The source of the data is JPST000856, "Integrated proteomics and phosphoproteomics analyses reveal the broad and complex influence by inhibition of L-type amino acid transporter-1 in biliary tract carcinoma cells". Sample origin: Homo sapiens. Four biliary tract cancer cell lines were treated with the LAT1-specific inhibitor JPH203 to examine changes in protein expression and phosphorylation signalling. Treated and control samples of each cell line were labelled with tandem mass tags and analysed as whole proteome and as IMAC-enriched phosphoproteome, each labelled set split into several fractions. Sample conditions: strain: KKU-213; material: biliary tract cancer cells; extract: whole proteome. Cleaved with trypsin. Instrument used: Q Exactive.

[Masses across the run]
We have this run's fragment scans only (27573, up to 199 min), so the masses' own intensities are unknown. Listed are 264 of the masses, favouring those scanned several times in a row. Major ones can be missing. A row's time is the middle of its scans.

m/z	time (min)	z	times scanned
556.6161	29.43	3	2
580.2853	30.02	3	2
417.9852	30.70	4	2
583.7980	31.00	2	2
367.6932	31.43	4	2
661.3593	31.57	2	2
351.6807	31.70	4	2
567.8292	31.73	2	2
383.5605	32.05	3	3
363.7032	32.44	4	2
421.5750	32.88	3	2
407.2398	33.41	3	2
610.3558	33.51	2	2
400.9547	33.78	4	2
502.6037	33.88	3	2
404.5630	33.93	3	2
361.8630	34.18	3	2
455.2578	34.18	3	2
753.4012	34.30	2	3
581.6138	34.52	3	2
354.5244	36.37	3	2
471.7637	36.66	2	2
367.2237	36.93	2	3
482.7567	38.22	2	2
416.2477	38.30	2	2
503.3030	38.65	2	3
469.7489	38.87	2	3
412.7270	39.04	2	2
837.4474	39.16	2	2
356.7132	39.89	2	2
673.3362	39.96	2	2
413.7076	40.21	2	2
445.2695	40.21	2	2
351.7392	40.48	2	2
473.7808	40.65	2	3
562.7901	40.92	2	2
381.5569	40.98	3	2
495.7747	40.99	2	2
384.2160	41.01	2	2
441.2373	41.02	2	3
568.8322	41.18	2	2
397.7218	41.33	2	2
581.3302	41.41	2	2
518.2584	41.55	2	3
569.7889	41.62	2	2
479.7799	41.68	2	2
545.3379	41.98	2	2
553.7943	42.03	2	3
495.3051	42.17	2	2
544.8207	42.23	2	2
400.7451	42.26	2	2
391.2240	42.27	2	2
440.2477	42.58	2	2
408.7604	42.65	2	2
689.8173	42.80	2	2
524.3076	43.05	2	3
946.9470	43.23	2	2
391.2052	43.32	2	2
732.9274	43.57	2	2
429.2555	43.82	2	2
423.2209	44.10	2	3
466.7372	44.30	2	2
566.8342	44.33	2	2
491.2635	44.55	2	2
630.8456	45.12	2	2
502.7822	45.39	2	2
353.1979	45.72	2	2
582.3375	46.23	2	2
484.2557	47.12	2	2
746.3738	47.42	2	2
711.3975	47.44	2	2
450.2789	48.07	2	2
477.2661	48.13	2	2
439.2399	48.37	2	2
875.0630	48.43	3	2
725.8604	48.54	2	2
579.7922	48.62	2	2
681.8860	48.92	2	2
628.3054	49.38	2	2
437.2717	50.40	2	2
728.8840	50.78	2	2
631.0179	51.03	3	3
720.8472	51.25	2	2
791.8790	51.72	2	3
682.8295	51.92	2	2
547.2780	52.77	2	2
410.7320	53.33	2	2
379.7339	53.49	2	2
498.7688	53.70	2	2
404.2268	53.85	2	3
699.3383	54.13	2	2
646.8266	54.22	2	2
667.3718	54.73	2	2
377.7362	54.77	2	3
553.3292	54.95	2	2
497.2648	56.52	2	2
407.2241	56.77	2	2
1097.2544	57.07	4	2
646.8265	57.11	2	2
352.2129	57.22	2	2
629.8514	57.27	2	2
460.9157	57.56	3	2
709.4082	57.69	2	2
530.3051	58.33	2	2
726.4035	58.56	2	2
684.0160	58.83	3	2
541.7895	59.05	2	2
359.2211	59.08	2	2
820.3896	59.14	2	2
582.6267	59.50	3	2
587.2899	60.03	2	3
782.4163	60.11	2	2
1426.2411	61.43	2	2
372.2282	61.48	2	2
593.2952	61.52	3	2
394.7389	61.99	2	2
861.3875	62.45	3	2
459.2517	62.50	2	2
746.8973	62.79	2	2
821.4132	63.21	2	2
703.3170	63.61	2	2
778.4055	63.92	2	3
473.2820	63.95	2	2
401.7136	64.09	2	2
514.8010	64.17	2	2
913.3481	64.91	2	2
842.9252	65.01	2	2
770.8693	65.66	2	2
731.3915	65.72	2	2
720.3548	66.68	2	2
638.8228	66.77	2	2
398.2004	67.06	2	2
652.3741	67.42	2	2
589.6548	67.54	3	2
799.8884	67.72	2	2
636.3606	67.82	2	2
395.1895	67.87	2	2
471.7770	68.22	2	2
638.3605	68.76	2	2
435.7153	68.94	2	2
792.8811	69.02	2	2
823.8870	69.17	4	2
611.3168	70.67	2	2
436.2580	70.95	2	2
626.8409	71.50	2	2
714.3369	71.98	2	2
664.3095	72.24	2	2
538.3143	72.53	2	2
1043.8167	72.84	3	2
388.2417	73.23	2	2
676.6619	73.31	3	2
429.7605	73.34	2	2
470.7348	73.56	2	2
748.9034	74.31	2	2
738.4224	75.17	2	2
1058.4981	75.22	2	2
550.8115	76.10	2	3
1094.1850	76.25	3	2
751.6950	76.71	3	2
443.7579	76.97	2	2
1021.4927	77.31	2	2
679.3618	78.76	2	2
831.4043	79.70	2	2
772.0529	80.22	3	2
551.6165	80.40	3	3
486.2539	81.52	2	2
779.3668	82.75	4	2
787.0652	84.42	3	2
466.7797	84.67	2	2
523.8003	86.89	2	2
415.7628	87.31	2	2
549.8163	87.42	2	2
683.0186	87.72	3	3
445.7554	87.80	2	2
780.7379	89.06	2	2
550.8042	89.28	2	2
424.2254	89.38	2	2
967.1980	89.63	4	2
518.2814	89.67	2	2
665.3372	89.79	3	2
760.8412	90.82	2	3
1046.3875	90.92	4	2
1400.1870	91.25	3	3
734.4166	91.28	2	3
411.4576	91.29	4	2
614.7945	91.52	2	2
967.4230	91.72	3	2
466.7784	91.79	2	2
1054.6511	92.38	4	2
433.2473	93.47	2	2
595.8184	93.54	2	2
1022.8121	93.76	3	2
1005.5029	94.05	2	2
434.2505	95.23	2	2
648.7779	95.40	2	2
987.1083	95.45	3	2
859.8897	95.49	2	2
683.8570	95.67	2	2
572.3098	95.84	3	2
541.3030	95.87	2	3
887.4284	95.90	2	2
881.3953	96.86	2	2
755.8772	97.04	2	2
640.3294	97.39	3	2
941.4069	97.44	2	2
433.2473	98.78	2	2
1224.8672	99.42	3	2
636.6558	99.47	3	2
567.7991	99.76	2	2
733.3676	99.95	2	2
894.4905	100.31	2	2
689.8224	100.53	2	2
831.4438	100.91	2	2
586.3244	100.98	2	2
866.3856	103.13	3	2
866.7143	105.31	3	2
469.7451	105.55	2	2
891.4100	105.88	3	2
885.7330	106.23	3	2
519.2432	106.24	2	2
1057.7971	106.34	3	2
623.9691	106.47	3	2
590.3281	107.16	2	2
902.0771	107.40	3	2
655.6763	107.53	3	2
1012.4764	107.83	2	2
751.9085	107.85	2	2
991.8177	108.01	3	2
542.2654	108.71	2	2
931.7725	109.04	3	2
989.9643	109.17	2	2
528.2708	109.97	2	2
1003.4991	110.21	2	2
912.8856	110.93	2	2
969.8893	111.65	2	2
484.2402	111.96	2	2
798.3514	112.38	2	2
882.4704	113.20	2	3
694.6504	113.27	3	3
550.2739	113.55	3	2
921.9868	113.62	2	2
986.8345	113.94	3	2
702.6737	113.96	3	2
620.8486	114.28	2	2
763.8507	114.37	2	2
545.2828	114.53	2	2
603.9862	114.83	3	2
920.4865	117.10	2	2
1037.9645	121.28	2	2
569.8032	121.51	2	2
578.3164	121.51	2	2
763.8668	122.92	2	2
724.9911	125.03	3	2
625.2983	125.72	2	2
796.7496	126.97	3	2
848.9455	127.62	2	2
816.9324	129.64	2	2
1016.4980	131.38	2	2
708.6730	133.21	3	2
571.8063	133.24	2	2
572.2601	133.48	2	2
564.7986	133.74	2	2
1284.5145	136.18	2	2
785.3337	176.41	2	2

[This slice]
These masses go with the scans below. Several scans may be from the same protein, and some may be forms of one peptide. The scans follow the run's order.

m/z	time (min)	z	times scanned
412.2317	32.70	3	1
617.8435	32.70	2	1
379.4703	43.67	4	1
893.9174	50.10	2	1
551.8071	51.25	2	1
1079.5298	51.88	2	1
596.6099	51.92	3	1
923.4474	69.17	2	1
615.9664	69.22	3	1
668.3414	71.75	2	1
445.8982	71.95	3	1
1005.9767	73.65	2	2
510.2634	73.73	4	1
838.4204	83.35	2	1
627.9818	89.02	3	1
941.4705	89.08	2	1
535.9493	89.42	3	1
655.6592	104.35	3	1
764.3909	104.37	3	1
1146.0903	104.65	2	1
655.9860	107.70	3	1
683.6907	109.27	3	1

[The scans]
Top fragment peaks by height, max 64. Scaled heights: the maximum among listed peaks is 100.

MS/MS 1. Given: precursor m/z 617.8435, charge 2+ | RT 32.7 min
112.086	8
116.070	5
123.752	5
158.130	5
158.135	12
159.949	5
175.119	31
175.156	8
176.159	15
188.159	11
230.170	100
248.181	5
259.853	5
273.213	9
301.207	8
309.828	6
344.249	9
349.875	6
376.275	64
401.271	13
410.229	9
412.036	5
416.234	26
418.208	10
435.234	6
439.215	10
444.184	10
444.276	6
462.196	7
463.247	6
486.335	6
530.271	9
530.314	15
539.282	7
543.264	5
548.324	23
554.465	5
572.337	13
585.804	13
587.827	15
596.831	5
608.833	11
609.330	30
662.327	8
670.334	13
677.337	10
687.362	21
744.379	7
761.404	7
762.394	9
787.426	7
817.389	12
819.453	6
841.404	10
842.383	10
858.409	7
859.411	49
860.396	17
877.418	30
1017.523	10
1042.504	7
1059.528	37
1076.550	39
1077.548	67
Fragment assignments:
376.275 y1
548.324 y3
819.453 y5
410.229 y5^2
301.207 b1
416.234 b2
572.337 b3
687.362 b4
744.379 b5
859.411 b6
530.314 y3-H2O
670.334 b4-NH3
841.404 b6-H2O
842.383 b6-NH3
273.213 a1
608.833 precursor-H2O^2
609.330 precursor-NH3^2
444.184 int(DRDG)
112.086 imm. R-NH3
230.170 whole tag
Candidate: [TMT6plex]-ADRDGDK[TMT6plex]
Confidence: almost certain, 99%
Next best: none
Protein: Cytoplasmic dynein 1 heavy chain 1 (DYNC1H1, Q14204)

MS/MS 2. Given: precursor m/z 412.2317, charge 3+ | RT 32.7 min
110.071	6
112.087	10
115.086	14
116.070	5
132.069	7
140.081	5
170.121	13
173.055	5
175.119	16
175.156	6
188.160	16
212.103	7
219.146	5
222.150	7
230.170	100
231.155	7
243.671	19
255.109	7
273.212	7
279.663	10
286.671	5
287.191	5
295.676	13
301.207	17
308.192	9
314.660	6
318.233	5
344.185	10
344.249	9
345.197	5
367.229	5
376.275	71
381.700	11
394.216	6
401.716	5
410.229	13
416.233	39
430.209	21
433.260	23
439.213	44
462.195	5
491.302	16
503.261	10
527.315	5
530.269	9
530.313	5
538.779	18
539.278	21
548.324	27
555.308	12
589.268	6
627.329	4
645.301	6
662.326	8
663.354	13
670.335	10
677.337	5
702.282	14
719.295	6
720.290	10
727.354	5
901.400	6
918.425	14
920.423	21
Same neutral mass as scan 1, at another charge and at about the same time. Shared peaks include scan 1's b1, b2, y1, y3 and y5^2.
Fragment assignments:
376.275 y1
491.302 y2
548.324 y3
663.354 y4
410.229 y5^2
301.207 b1
416.233 b2
286.671 b3^2
344.185 b4^2
430.209 b6^2
530.313 y3-H2O
401.716 y5-NH3^2
555.308 b3-NH3
670.335 b4-NH3
727.354 b5-NH3
273.212 a1
112.087 imm. R-NH3
230.170 whole tag
Candidate: [TMT6plex]-ADRDGDK[TMT6plex]
Confidence: almost certain, 99%
Next best: none
Protein: Cytoplasmic dynein 1 heavy chain 1 (DYNC1H1, Q14204)

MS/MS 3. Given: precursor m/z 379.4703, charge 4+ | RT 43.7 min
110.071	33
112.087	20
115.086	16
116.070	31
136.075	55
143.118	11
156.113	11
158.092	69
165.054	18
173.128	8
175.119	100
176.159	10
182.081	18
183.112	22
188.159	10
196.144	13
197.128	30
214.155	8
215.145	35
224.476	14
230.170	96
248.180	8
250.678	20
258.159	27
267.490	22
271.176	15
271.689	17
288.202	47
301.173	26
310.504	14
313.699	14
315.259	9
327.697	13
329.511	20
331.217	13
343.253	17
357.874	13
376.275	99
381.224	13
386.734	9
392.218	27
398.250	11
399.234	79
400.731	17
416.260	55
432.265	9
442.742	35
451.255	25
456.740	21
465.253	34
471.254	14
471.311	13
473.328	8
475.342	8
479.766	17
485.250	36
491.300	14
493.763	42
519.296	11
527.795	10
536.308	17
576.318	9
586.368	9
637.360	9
Fragment assignments:
175.119 y1
288.202 y2
416.260 y3
586.368 y5
271.689 b2^2
224.476 b3^3
400.731 b4^2
267.490 b4^3
465.253 b5^2
310.504 b5^3
493.763 b6^2
329.511 b6^3
158.092 y1-NH3
271.176 y2-NH3
398.250 y3-H2O
399.234 y3-NH3
327.697 b3-NH3^2
392.218 b4-NH3^2
456.740 b5-NH3^2
485.250 b6-NH3^2
112.087 imm. R-NH3
230.170 whole tag
Candidate: [TMT6plex]-RREEEGIQLR
Confidence: more likely than not, 80%
Next best: [TMT6plex]-RREEEGLQLR, less likely, 20%
Protein: Importin subunit alpha-7 (KPNA6, O60684) (or a close relative)

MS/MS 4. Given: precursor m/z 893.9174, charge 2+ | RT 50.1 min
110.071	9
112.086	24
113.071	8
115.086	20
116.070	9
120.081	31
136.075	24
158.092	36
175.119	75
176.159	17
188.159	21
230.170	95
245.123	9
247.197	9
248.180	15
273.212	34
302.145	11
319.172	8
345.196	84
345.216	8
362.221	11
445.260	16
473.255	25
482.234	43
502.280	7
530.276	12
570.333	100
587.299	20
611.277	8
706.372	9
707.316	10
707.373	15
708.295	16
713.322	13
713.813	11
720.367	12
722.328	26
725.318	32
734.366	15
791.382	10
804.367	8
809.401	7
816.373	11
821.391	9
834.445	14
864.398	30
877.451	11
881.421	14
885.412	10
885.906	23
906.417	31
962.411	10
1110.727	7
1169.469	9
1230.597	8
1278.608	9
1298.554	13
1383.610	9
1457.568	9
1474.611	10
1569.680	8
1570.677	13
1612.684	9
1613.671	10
Fragment assignments:
175.119 y1
319.172 y3
482.234 y4
611.277 y5
725.318 y6
881.421 y7
345.196 b1
473.255 b2
530.276 b3
587.299 b4
734.366 b5
791.382 b6
906.417 b7
158.092 y1-NH3
245.123 y2-NH3
302.145 y3-NH3
707.316 y6-H2O
708.295 y6-NH3
864.398 y7-NH3
445.260 a2
502.280 a3
706.372 a5
885.412 precursor-NH3^2
112.086 imm. R-NH3
120.081 imm. F
136.075 imm. Y
230.170 whole tag
Candidate: [TMT6plex]-DQGGFGDRNEYGSR
Confidence: almost certain, 99%
Next best: none
Protein: Far upstream element-binding protein 2 (KHSRP, Q92945)

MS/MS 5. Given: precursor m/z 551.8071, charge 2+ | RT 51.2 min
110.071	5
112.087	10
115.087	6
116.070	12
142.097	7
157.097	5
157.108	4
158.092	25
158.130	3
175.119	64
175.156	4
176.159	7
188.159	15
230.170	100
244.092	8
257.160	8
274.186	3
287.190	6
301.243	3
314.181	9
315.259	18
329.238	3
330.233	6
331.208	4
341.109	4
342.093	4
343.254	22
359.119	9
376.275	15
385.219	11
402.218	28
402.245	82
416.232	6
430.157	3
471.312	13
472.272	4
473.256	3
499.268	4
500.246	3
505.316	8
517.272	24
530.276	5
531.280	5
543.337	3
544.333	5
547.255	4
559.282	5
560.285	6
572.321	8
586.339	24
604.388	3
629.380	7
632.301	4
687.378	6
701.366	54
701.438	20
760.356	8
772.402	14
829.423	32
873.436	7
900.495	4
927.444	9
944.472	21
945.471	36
Fragment assignments:
175.119 y1
274.186 y2
331.208 y3
402.245 y4
517.272 y5
632.301 y6
760.356 y7
343.254 b1
471.312 b2
586.339 b3
701.366 b4
772.402 b5
829.423 b6
157.108 y1-H2O
158.092 y1-NH3
257.160 y2-NH3
314.181 y3-NH3
385.219 y4-NH3
500.246 y5-NH3
315.259 a1
157.097 int(GV)
244.092 int(QN[Deamidated])
359.119 int(QN[Deamidated]D)
430.157 int(QN[Deamidated]DA)
112.087 imm. R-NH3
230.170 whole tag
Candidate: [TMT6plex]-IQN[Deamidated]DAGVR
Confidence: almost certain, 99%
Next best: none
Protein: Far upstream element-binding protein 2 (KHSRP, Q92945) (or a close relative)

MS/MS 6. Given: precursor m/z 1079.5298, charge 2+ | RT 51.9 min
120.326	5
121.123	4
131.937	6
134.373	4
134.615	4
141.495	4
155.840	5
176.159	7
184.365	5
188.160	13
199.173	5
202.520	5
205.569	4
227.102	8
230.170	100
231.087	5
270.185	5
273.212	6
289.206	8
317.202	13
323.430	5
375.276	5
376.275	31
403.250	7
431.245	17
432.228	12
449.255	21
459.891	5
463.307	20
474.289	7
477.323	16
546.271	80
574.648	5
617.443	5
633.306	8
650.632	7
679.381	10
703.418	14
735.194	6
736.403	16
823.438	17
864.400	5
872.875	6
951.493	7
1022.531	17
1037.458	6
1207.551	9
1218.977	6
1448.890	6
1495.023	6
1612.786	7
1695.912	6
Fragment assignments:
376.275 y1
463.307 y2
679.381 y4
736.403 y5
823.438 y6
951.493 y7
1022.531 y8
1612.786 y14
317.202 b1
431.245 b2
546.271 b3
633.306 b4
1037.458 b8
289.206 a1
403.250 a2
230.170 whole tag
Candidate: [TMT6plex]-SNDSETSSVAQSGSESK[TMT6plex]
Confidence: almost certain, 99%
Next best: none
Protein: RANBP2-like and GRIP domain-containing protein 1 (RGPD1, P0DJD0) (or a close relative)

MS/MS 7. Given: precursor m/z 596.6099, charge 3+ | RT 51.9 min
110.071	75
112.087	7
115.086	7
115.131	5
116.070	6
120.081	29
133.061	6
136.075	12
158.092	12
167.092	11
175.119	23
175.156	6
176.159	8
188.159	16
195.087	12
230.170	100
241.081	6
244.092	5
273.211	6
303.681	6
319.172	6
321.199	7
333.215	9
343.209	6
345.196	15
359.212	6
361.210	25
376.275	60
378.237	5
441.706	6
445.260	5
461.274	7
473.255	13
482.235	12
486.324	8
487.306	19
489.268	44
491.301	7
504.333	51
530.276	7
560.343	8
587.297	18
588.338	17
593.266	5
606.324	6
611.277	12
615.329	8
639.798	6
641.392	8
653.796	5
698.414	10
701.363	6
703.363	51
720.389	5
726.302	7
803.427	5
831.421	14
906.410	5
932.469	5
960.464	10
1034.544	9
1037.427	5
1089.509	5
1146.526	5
Compared with scan 4, this peptide measures about 0.99 Da heavier. The peaks in common include scan 4's b2, b3, b4, b7, y1, y3, y4 and y5. Shifted by that mass: scan 4's y6 to 726.302.
Fragment assignments:
175.119 y1
319.172 y3
482.235 y4
611.277 y5
726.302 y6
441.706 y7^2
345.196 b1
473.255 b2
530.276 b3
587.297 b4
906.410 b7
653.796 b10^2
158.092 y1-NH3
593.266 y5-H2O
1037.427 y9-NH3
445.260 a2
112.087 imm. R-NH3
120.081 imm. F
136.075 imm. Y
230.170 whole tag
Candidate: [TMT6plex]-DQGGFGDRN[Deamidated]EYGSR
Confidence: almost certain, 99%
Next best: none
Protein: Far upstream element-binding protein 2 (KHSRP, Q92945)

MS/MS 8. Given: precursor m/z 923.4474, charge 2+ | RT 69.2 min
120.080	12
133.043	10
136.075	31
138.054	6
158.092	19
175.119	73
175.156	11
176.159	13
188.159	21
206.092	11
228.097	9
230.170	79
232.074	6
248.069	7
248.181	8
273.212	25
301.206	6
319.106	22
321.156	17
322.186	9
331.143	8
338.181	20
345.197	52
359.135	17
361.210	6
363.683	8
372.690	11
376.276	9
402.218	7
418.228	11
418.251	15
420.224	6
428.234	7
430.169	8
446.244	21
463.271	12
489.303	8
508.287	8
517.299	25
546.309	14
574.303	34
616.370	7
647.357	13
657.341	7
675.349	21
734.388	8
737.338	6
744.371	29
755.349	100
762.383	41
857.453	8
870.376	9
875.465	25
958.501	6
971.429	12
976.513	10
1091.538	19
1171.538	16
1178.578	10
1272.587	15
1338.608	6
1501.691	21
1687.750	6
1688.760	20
Fragment assignments:
175.119 y1
338.181 y2
508.287 y4
755.349 y6
870.376 y7
971.429 y8
1171.538 y10
1272.587 y11
1501.691 y13
345.197 b1
446.244 b2
574.303 b3
675.349 b4
762.383 b5
875.465 b6
976.513 b7
1091.538 b8
1178.578 b9
1338.608 b10
158.092 y1-NH3
321.156 y2-NH3
420.224 y3-NH3
737.338 y6-H2O
428.234 b2-H2O
657.341 b4-H2O
744.371 b5-H2O
857.453 b6-H2O
958.501 b7-H2O
418.251 a2
546.309 a3
647.357 a4
734.388 a5
232.074 int(C[Carbamidomethyl]A)
248.069 int(SC[Carbamidomethyl])
319.106 int(SC[Carbamidomethyl]A)
331.143 int(C[Carbamidomethyl]AV)
133.043 imm. C(cam)
136.075 imm. Y
230.170 whole tag
Candidate: [TMT6plex]-DTQTSITDSC[Carbamidomethyl]AVYR
Confidence: almost certain, 99%
Next best: none
Protein: Signal recognition particle receptor subunit beta (SRPRB, Q9Y5M8)

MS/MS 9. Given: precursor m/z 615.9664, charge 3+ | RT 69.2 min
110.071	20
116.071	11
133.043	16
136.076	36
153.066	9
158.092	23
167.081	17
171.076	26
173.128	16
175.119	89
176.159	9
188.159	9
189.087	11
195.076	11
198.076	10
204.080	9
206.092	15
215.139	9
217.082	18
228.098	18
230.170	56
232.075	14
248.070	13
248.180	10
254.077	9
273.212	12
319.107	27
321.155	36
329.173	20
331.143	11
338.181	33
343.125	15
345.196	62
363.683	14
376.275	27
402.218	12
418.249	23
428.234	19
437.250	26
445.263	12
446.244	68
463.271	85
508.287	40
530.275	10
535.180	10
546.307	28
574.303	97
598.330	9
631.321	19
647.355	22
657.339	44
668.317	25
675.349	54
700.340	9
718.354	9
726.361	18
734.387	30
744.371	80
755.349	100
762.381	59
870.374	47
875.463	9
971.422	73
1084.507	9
Same neutral mass as scan 8, at another charge and at about the same time. Recurring here: scan 8's b5, b6, y1, y2, y4, y6, y7 and y8.
Fragment assignments:
175.119 y1
338.181 y2
437.250 y3
508.287 y4
668.317 y5
755.349 y6
870.374 y7
971.422 y8
1084.507 y9
345.196 b1
446.244 b2
574.303 b3
675.349 b4
762.381 b5
875.463 b6
158.092 y1-NH3
321.155 y2-NH3
428.234 b2-H2O
657.339 b4-H2O
744.371 b5-H2O
418.249 a2
546.307 a3
647.355 a4
734.387 a5
171.076 int(TS-H2O)
189.087 int(TS)
204.080 int(C[Carbamidomethyl]A-CO)
215.139 int(IT)
217.082 int(TD)
232.075 int(C[Carbamidomethyl]A)
248.070 int(SC[Carbamidomethyl])
319.107 int(SC[Carbamidomethyl]A)
331.143 int(C[Carbamidomethyl]AV)
133.043 imm. C(cam)
136.076 imm. Y
230.170 whole tag
Candidate: [TMT6plex]-DTQTSITDSC[Carbamidomethyl]AVYR
Confidence: almost certain, 99%
Next best: none
Protein: Signal recognition particle receptor subunit beta (SRPRB, Q9Y5M8)

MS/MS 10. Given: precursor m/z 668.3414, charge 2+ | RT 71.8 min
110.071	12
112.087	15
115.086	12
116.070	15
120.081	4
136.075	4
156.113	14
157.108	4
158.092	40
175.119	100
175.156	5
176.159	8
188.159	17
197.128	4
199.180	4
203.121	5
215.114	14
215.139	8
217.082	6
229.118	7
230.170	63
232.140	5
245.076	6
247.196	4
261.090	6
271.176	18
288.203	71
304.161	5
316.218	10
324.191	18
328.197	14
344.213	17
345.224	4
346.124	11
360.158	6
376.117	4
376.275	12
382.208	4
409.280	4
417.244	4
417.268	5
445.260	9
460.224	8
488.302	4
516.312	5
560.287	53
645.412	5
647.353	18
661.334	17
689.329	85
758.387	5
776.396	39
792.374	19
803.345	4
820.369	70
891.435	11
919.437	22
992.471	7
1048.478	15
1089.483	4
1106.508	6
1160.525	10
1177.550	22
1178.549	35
Fragment assignments:
175.119 y1
288.203 y2
417.244 y3
516.312 y4
647.353 y5
776.396 y6
992.471 y8
344.213 b1
445.260 b2
560.287 b3
689.329 b4
820.369 b5
919.437 b6
1048.478 b7
157.108 y1-H2O
158.092 y1-NH3
271.176 y2-NH3
758.387 y6-H2O
803.345 b5-NH3
316.218 a1
417.268 a2
661.334 a4
792.374 a5
217.082 int(TD)
229.118 int(VE)
245.076 int(DE)
261.090 int(EM)
346.124 int(TDE)
360.158 int(EMV)
376.117 int(DEM)
112.087 imm. R-NH3
230.170 whole tag
Candidate: [TMT6plex]-NTDEMVELR
Confidence: almost certain, 99%
Next best: none
Protein: Heterogeneous nuclear ribonucleoprotein K (HNRNPK, P61978)

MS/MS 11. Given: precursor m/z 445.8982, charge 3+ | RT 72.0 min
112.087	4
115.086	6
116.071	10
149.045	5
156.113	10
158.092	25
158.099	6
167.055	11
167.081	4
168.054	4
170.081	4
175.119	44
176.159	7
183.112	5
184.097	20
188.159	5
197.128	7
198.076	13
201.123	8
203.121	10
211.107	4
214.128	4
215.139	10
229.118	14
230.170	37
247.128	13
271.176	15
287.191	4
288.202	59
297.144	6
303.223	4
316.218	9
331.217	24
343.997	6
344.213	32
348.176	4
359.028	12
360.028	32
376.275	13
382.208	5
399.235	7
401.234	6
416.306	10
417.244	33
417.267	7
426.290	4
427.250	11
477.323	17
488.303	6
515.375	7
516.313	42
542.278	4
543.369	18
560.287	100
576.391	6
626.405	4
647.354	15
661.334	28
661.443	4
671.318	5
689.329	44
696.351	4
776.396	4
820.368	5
The same neutral mass as scan 10, in a different charge state and at about the same time. Shared peaks include that scan's b4, b5, y1, y2, y3, y4, y5 and y6.
Fragment assignments:
175.119 y1
288.202 y2
417.244 y3
516.313 y4
647.354 y5
776.396 y6
344.213 b1
560.287 b3
689.329 b4
820.368 b5
158.092 y1-NH3
271.176 y2-NH3
399.235 y3-H2O
427.250 b2-H2O
542.278 b3-H2O
671.318 b4-H2O
316.218 a1
417.267 a2
661.334 a4
201.123 int(VE-CO)
211.107 int(VE-H2O)
229.118 int(VE)
112.087 imm. R-NH3
230.170 whole tag
Candidate: [TMT6plex]-NTDEMVELR
Confidence: almost certain, 99%
Next best: none
Protein: Heterogeneous nuclear ribonucleoprotein K (HNRNPK, P61978)

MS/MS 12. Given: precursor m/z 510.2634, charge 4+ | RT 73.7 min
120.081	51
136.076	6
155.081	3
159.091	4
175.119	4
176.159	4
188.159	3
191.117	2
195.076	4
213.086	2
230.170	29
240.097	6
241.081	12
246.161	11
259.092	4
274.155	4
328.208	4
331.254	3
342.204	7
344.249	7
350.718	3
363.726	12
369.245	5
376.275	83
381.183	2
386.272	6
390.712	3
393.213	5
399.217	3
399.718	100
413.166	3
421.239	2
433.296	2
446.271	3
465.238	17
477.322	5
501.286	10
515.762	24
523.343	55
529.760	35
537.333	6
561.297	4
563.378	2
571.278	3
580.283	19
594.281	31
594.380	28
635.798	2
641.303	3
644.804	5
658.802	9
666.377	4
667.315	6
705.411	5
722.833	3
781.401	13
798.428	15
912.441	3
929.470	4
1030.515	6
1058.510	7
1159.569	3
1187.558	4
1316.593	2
Fragment assignments:
376.275 y1
523.343 y2
594.380 y3
386.272 b1
342.204 b4^2
798.428 b5
399.718 b5^2
929.470 b6
465.238 b6^2
1058.510 b7
529.760 b7^2
1187.558 b8
594.281 b8^2
1316.593 b9
658.802 b9^2
722.833 b10^2
705.411 y4-NH3
537.333 b3-NH3
666.377 b4-NH3
781.401 b5-NH3
390.712 b5-H2O^2
912.441 b6-NH3
1030.515 a7
241.081 int(EE-H2O)
259.092 int(EE)
413.166 int(PAED)
120.081 imm. F
230.170 whole tag
Candidate: [TMT6plex]-RPAEDMEEEQAFK[TMT6plex]
Confidence: almost certain, 99%
Next best: none
Protein: Heterogeneous nuclear ribonucleoprotein K (HNRNPK, P61978)

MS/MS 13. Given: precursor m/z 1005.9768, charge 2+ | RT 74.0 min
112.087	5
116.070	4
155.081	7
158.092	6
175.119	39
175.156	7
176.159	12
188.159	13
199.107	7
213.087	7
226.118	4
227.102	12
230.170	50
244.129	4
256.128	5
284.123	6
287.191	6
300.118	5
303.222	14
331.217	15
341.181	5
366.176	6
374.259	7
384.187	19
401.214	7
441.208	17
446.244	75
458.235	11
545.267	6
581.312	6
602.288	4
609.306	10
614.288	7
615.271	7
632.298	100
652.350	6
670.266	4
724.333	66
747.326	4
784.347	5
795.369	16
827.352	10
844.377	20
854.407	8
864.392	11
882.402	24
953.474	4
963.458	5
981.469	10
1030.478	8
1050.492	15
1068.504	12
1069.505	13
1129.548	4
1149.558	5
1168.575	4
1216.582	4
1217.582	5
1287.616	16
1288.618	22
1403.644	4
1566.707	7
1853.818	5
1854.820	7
Fragment assignments:
175.119 y1
401.214 y3
458.235 y4
545.267 y5
632.298 y6
747.326 y7
844.377 y8
1030.478 y10
1129.548 y11
1216.582 y12
1287.616 y13
331.217 b1
446.244 b2
609.306 b3
724.333 b4
795.369 b5
882.402 b6
981.469 b7
1068.504 b8
158.092 y1-NH3
384.187 y3-NH3
441.208 y4-NH3
614.288 y6-H2O
615.271 y6-NH3
827.352 y8-NH3
864.392 b6-H2O
963.458 b7-H2O
1050.492 b8-H2O
1149.558 b9-H2O
303.222 a1
581.312 a3
854.407 a6
953.474 a7
155.081 int(GP)
199.107 int(PE-CO)
213.087 int(PD)
227.102 int(PE)
284.123 int(GPE)
300.118 int(PDS)
112.087 imm. R-NH3
230.170 whole tag
1069.505 b8 13C
1217.582 y12 13C
1288.618 y13 13C
Candidate: [TMT6plex]-TDYN[Deamidated]ASVSVPDSSGPER
Confidence: almost certain, 99%
Next best: none
Protein: Heterogeneous nuclear ribonucleoprotein K (HNRNPK, P61978)

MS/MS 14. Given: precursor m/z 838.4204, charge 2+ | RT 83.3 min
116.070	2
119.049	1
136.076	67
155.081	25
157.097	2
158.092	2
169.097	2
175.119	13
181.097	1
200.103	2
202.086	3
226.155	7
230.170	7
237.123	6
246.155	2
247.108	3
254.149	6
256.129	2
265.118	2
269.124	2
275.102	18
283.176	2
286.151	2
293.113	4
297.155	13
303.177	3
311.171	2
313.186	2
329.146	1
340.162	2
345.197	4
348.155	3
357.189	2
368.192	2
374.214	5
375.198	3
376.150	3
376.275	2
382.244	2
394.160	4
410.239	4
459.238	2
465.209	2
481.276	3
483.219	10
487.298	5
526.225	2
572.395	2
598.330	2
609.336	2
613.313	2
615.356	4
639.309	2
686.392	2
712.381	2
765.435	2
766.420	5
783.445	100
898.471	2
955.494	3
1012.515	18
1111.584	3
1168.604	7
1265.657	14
Fragment assignments:
175.119 y1
303.177 y2
374.214 y3
487.298 y4
615.356 y5
686.392 y6
783.445 y7
898.471 y8
955.494 y9
1012.515 y10
1111.584 y11
1168.604 y12
1265.657 y13
158.092 y1-NH3
286.151 y2-NH3
357.189 y3-NH3
598.330 y5-NH3
766.420 y7-NH3
155.081 int(PG)
157.097 int(GV)
169.097 int(PA)
200.103 int(AQ)
254.149 int(PGV)
297.155 int(PAQ)
311.171 int(PGVG)
313.186 int(AQL)
329.146 int(VGGD)
368.192 int(PGVGG)
410.239 int(PAQL)
481.276 int(PAQLA)
483.219 int(PGVGGD)
609.336 int(PAQLAQ)
230.170 whole tag
Candidate: [TMT6plex]-T[Phospho]PGVGGDPAQLAQR
Confidence: almost certain, 99%
Next best: none
Protein: Syntaxin-7 (STX7, O15400)

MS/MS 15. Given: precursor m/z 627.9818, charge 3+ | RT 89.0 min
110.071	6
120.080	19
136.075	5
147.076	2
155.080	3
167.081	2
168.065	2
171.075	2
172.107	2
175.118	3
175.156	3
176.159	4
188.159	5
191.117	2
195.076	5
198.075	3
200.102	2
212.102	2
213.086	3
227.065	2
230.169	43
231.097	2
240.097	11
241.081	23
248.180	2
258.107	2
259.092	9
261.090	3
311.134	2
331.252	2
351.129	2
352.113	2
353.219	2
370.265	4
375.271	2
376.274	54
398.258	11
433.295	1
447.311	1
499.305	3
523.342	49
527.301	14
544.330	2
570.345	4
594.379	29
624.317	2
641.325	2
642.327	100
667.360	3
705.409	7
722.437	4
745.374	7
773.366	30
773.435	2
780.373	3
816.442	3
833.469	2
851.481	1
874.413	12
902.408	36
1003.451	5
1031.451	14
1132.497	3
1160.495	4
Relative to scan 12, the neutral mass is about 156.10 Da lighter. Recurring here: that scan's y1, y2 and y3. Moved by the same mass: scan 12's b5 to 642.327 (b4 here), b6 to 773.366 (b5 here), b7 to 902.408 (b6 here), b8 to 1031.451 (b7 here), b9 to 1160.495 (b8 here).
Fragment assignments:
376.274 y1
523.342 y2
594.379 y3
722.437 y4
851.481 y5
398.258 b2
527.301 b3
642.327 b4
773.366 b5
902.408 b6
1031.451 b7
1160.495 b8
705.409 y4-NH3
833.469 y5-H2O
624.317 b4-H2O
370.265 a2
499.305 a3
745.374 a5
874.413 a6
1003.451 a7
1132.497 a8
172.107 int(QA-CO)
200.102 int(QA)
231.097 int(EE-CO)
240.097 int(EQ-H2O)
241.081 int(EE-H2O)
258.107 int(EQ)
259.092 int(EE)
261.090 int(ME)
120.080 imm. F
230.169 whole tag
Candidate: [TMT6plex]-PAEDMEEEQAFK[TMT6plex]
Confidence: almost certain, 99%
Next best: none
Protein: Heterogeneous nuclear ribonucleoprotein K (HNRNPK, P61978)

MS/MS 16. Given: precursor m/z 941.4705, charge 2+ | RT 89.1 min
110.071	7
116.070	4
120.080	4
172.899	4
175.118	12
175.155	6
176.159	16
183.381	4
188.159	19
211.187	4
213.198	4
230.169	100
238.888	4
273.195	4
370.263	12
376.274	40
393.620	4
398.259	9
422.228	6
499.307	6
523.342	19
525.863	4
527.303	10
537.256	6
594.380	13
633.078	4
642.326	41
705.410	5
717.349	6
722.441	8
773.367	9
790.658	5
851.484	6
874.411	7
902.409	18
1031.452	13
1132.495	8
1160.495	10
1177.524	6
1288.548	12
Same neutral mass as scan 15, at another charge and at about the same time. Recurring here: scan 15's b6, b7, b8, y1, y2, y3, y4 and y5.
Fragment assignments:
376.274 y1
523.342 y2
594.380 y3
722.441 y4
851.484 y5
398.259 b2
527.303 b3
642.326 b4
773.367 b5
902.409 b6
1031.452 b7
1160.495 b8
1288.548 b9
705.410 y4-NH3
370.263 a2
499.307 a3
874.411 a6
1132.495 a8
120.080 imm. F
230.169 whole tag
Candidate: [TMT6plex]-PAEDMEEEQAFK[TMT6plex]
Confidence: almost certain, 99%
Next best: none
Protein: Heterogeneous nuclear ribonucleoprotein K (HNRNPK, P61978)

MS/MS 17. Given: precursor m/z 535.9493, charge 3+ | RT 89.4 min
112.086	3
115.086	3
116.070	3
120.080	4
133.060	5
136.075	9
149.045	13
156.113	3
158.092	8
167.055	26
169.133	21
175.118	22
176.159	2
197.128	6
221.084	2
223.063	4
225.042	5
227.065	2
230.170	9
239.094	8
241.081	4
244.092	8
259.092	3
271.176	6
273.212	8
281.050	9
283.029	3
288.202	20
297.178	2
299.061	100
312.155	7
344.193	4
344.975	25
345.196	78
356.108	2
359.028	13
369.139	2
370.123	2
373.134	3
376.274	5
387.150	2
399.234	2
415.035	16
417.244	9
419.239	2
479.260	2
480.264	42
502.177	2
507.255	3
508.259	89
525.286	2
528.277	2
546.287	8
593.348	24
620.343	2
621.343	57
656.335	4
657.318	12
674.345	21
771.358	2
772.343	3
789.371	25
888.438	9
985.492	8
Fragment assignments:
175.118 y1
288.202 y2
417.244 y3
546.287 y4
674.345 y5
789.371 y6
888.438 y7
985.492 y8
345.196 b1
508.259 b2
621.343 b3
158.092 y1-NH3
271.176 y2-NH3
399.234 y3-H2O
528.277 y4-H2O
656.335 y5-H2O
657.318 y5-NH3
771.358 y6-H2O
772.343 y6-NH3
480.264 a2
593.348 a3
169.133 int(PV-CO)
197.128 int(PV)
241.081 int(EE-H2O)
244.092 int(DQ)
259.092 int(EE)
312.155 int(PVD)
369.139 int(QEE-H2O)
373.134 int(DQE)
387.150 int(QEE)
502.177 int(DQEE)
112.086 imm. R-NH3
136.075 imm. Y
230.170 whole tag
Candidate: [TMT6plex]-DYIPVDQEELR
Confidence: almost certain, 99%
Next best: none
Protein: Cytoplasmic dynein 1 heavy chain 1 (DYNC1H1, Q14204)

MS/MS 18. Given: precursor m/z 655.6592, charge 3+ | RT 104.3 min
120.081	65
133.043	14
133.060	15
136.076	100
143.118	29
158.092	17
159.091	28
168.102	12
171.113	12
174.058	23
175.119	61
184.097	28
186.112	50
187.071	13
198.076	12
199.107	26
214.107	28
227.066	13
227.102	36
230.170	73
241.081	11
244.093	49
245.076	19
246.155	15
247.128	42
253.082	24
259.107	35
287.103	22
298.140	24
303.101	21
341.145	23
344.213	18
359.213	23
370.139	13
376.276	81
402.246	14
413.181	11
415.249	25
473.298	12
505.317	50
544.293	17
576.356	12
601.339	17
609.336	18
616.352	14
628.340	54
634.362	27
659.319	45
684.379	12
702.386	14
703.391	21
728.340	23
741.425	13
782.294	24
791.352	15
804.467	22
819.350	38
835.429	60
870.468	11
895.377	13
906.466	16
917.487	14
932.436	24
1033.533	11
Fragment assignments:
175.119 y1
402.246 y3
628.340 y5
741.425 y6
870.468 y7
1033.533 y8
344.213 b1
415.249 b2
544.293 b3
659.319 b4
819.350 b5
932.436 b6
158.092 y1-NH3
791.352 a5
341.145 int(PEN)
133.043 imm. C(cam)
136.076 imm. Y
230.170 whole tag
Candidate: [TMT6plex]-NAEDC[Carbamidomethyl]LYELPENIR
Confidence: almost certain, 99%
Next best: none
Protein: Splicing factor C9orf78 (C9orf78, Q9NZ63)

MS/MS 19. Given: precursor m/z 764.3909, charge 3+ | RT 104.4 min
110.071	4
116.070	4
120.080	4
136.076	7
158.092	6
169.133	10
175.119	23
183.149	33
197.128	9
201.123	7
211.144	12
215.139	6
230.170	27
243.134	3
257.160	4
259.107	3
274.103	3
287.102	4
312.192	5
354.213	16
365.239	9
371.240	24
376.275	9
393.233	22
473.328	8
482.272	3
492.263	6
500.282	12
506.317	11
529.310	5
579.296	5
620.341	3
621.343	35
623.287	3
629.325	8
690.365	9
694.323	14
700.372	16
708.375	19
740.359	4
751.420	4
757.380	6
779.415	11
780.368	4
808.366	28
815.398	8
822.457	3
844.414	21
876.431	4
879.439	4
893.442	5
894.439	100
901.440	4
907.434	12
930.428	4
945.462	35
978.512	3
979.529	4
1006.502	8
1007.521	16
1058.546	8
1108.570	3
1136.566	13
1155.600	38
Fragment assignments:
175.119 y1
371.240 y3
500.282 y4
629.325 y5
757.380 y6
844.414 y7
945.462 y8
1058.546 y9
1155.600 y10
393.233 b1
506.317 b2
621.343 b3
708.375 b4
779.415 b5
894.439 b6
1007.521 b7
1136.566 b8
158.092 y1-NH3
257.160 y2-NH3
354.213 y3-NH3
482.272 y4-H2O
740.359 y6-NH3
690.365 b4-H2O
876.431 b6-H2O
365.239 a1
751.420 a5
979.529 a7
1108.570 a8
169.133 int(PV-CO)
183.149 int(PI-CO)
197.128 int(PV)
211.144 int(PI)
215.139 int(IT)
243.134 int(LE)
274.103 int(DSA)
312.192 int(PIT)
136.076 imm. Y
230.170 whole tag
Candidate: [TMT6plex]-YIDSADLEPITSQEEPVR
Confidence: almost certain, 99%
Next best: none
Protein: CTP synthase 1 (CTPS1, P17812)

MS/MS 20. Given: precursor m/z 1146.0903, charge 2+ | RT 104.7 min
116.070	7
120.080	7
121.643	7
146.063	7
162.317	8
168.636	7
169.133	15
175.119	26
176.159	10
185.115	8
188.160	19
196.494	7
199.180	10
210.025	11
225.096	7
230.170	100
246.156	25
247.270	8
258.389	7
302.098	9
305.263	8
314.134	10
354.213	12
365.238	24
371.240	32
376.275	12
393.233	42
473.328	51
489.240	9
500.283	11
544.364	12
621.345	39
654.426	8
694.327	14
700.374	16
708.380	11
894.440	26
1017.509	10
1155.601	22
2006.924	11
The same neutral mass as scan 19, in a different charge state and at about the same time. Shared peaks include that scan's b1, b3, b4, b6, y1, y3, y4 and y10.
Fragment assignments:
175.119 y1
371.240 y3
500.283 y4
1155.601 y10
393.233 b1
621.345 b3
708.380 b4
894.440 b6
354.213 y3-NH3
365.238 a1
230.170 whole tag
Candidate: [TMT6plex]-YIDSADLEPITSQEEPVR
Confidence: highly likely, 90%
Next best: none
Protein: CTP synthase 1 (CTPS1, P17812)

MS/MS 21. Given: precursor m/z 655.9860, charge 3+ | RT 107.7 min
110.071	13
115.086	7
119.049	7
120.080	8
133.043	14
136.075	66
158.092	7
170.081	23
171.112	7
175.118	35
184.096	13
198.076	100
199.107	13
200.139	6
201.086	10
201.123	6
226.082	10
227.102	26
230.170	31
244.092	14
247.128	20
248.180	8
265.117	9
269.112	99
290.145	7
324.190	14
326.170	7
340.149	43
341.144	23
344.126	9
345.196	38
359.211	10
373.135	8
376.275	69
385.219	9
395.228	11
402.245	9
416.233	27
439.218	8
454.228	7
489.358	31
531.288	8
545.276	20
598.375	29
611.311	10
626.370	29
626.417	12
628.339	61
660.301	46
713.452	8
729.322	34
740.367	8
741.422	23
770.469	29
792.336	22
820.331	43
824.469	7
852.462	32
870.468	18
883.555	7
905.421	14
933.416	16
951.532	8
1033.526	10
Relative to scan 18, the neutral mass is about 0.98 Da heavier. The peaks in common include scan 18's y1, y3, y5, y6, y7 and y8. Moved by the same mass: scan 18's b1 to 345.196, b2 to 416.233, b3 to 545.276, b4 to 660.301, b5 to 820.331.
Fragment assignments:
175.118 y1
402.245 y3
531.288 y4
628.339 y5
741.422 y6
870.468 y7
1033.526 y8
345.196 b1
416.233 b2
545.276 b3
660.301 b4
820.331 b5
933.416 b6
158.092 y1-NH3
385.219 y3-NH3
611.311 y5-NH3
852.462 y7-H2O
792.336 a5
905.421 a6
341.144 int(PEN)
454.228 int(LPEN)
133.043 imm. C(cam)
136.075 imm. Y
230.170 whole tag
Candidate: [TMT6plex]-N[Deamidated]AEDC[Carbamidomethyl]LYELPENIR
Confidence: almost certain, 99%
Next best: none
Protein: Splicing factor C9orf78 (C9orf78, Q9NZ63)

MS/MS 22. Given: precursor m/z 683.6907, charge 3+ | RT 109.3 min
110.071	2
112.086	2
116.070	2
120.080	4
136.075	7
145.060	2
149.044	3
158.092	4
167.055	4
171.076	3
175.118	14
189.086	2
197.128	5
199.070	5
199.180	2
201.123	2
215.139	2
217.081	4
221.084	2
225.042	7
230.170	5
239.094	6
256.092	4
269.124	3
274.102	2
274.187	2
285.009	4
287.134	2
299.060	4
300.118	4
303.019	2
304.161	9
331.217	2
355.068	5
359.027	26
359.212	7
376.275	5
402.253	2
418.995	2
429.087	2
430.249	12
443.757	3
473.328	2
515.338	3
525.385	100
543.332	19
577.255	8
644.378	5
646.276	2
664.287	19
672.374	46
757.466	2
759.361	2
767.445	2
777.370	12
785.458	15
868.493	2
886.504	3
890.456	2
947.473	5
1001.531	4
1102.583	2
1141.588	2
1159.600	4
Fragment assignments:
175.118 y1
304.161 y2
577.255 y5
664.287 y6
777.370 y7
890.456 y8
947.473 y9
359.212 b1
430.249 b2
543.332 b3
672.374 b4
785.458 b5
886.504 b6
1001.531 b7
1102.583 b8
1159.600 b9
158.092 y1-NH3
287.134 y2-NH3
646.276 y6-H2O
759.361 y7-H2O
767.445 b5-H2O
868.493 b6-H2O
1141.588 b9-H2O
331.217 a1
402.253 a2
515.338 a3
644.378 a4
757.466 a5
145.060 int(SG)
189.086 int(TD-CO)
197.128 int(LT-H2O)
199.070 int(TD-H2O)
201.123 int(LS)
215.139 int(LT)
217.081 int(TD)
256.092 int(DTG-H2O)
274.102 int(DTG)
112.086 imm. R-NH3
230.170 whole tag
Candidate: [TMT6plex]-EALELTDTGLLSGSEER
Confidence: almost certain, 99%
Next best: none
Protein: Cytoplasmic dynein 1 heavy chain 1 (DYNC1H1, Q14204)

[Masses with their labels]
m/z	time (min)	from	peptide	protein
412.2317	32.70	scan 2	[TMT6plex]-ADRDGDK[TMT6plex]	DYNC1H1
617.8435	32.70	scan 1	[TMT6plex]-ADRDGDK[TMT6plex]	DYNC1H1
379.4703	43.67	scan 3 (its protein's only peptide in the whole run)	[TMT6plex]-RREEEGIQLR (I or L uncertain)	KPNA6 (or a close relative) (rests on one peptide)
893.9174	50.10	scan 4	[TMT6plex]-DQGGFGDRNEYGSR	KHSRP
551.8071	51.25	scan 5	[TMT6plex]-IQN[Deamidated]DAGVR	KHSRP (or a close relative)
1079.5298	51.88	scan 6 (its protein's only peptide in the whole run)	[TMT6plex]-SNDSETSSVAQSGSESK[TMT6plex]	RGPD1 (or a close relative) (rests on one peptide)
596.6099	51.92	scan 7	[TMT6plex]-DQGGFGDRN[Deamidated]EYGSR	KHSRP
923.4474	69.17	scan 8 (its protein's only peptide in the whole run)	[TMT6plex]-DTQTSITDSC[Carbamidomethyl]AVYR	SRPRB (rests on one peptide)
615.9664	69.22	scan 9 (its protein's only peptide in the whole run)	[TMT6plex]-DTQTSITDSC[Carbamidomethyl]AVYR	SRPRB (rests on one peptide)
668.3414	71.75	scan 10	[TMT6plex]-NTDEMVELR	HNRNPK
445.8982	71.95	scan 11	[TMT6plex]-NTDEMVELR	HNRNPK
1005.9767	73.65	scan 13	[TMT6plex]-TDYN[Deamidated]ASVSVPDSSGPER	HNRNPK
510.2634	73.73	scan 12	[TMT6plex]-RPAEDMEEEQAFK[TMT6plex]	HNRNPK
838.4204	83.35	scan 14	[TMT6plex]-T[Phospho]PGVGGDPAQLAQR	STX7
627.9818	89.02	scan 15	[TMT6plex]-PAEDMEEEQAFK[TMT6plex]	HNRNPK
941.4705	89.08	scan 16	[TMT6plex]-PAEDMEEEQAFK[TMT6plex]	HNRNPK
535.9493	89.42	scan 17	[TMT6plex]-DYIPVDQEELR	DYNC1H1
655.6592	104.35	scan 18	[TMT6plex]-NAEDC[Carbamidomethyl]LYELPENIR	C9orf78
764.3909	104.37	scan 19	[TMT6plex]-YIDSADLEPITSQEEPVR	CTPS1
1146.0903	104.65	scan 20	[TMT6plex]-YIDSADLEPITSQEEPVR	CTPS1
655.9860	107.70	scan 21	[TMT6plex]-N[Deamidated]AEDC[Carbamidomethyl]LYELPENIR	C9orf78
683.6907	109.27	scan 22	[TMT6plex]-EALELTDTGLLSGSEER	DYNC1H1

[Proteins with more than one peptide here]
- Scans 1, 2, 17 and 22: 3 peptides of Cytoplasmic dynein 1 heavy chain 1 (DYNC1H1, Q14204). These scans cover residues 171-177, 1302-1318 and 2880-2890 of its 4646 residues.
- Scans 4, 5 and 7: 2 peptides of Far upstream element-binding protein 2 (KHSRP, Q92945). These scans cover residues 307-320 and 348-355 of its 711 residues. 1 of the peptides could also come from a close relative.
- Scans 10, 11, 12, 13, 15 and 16: 4 peptides of Heterogeneous nuclear ribonucleoprotein K (HNRNPK, P61978). These scans cover residues 22-34, 38-46 and 70-86 of its 463 residues.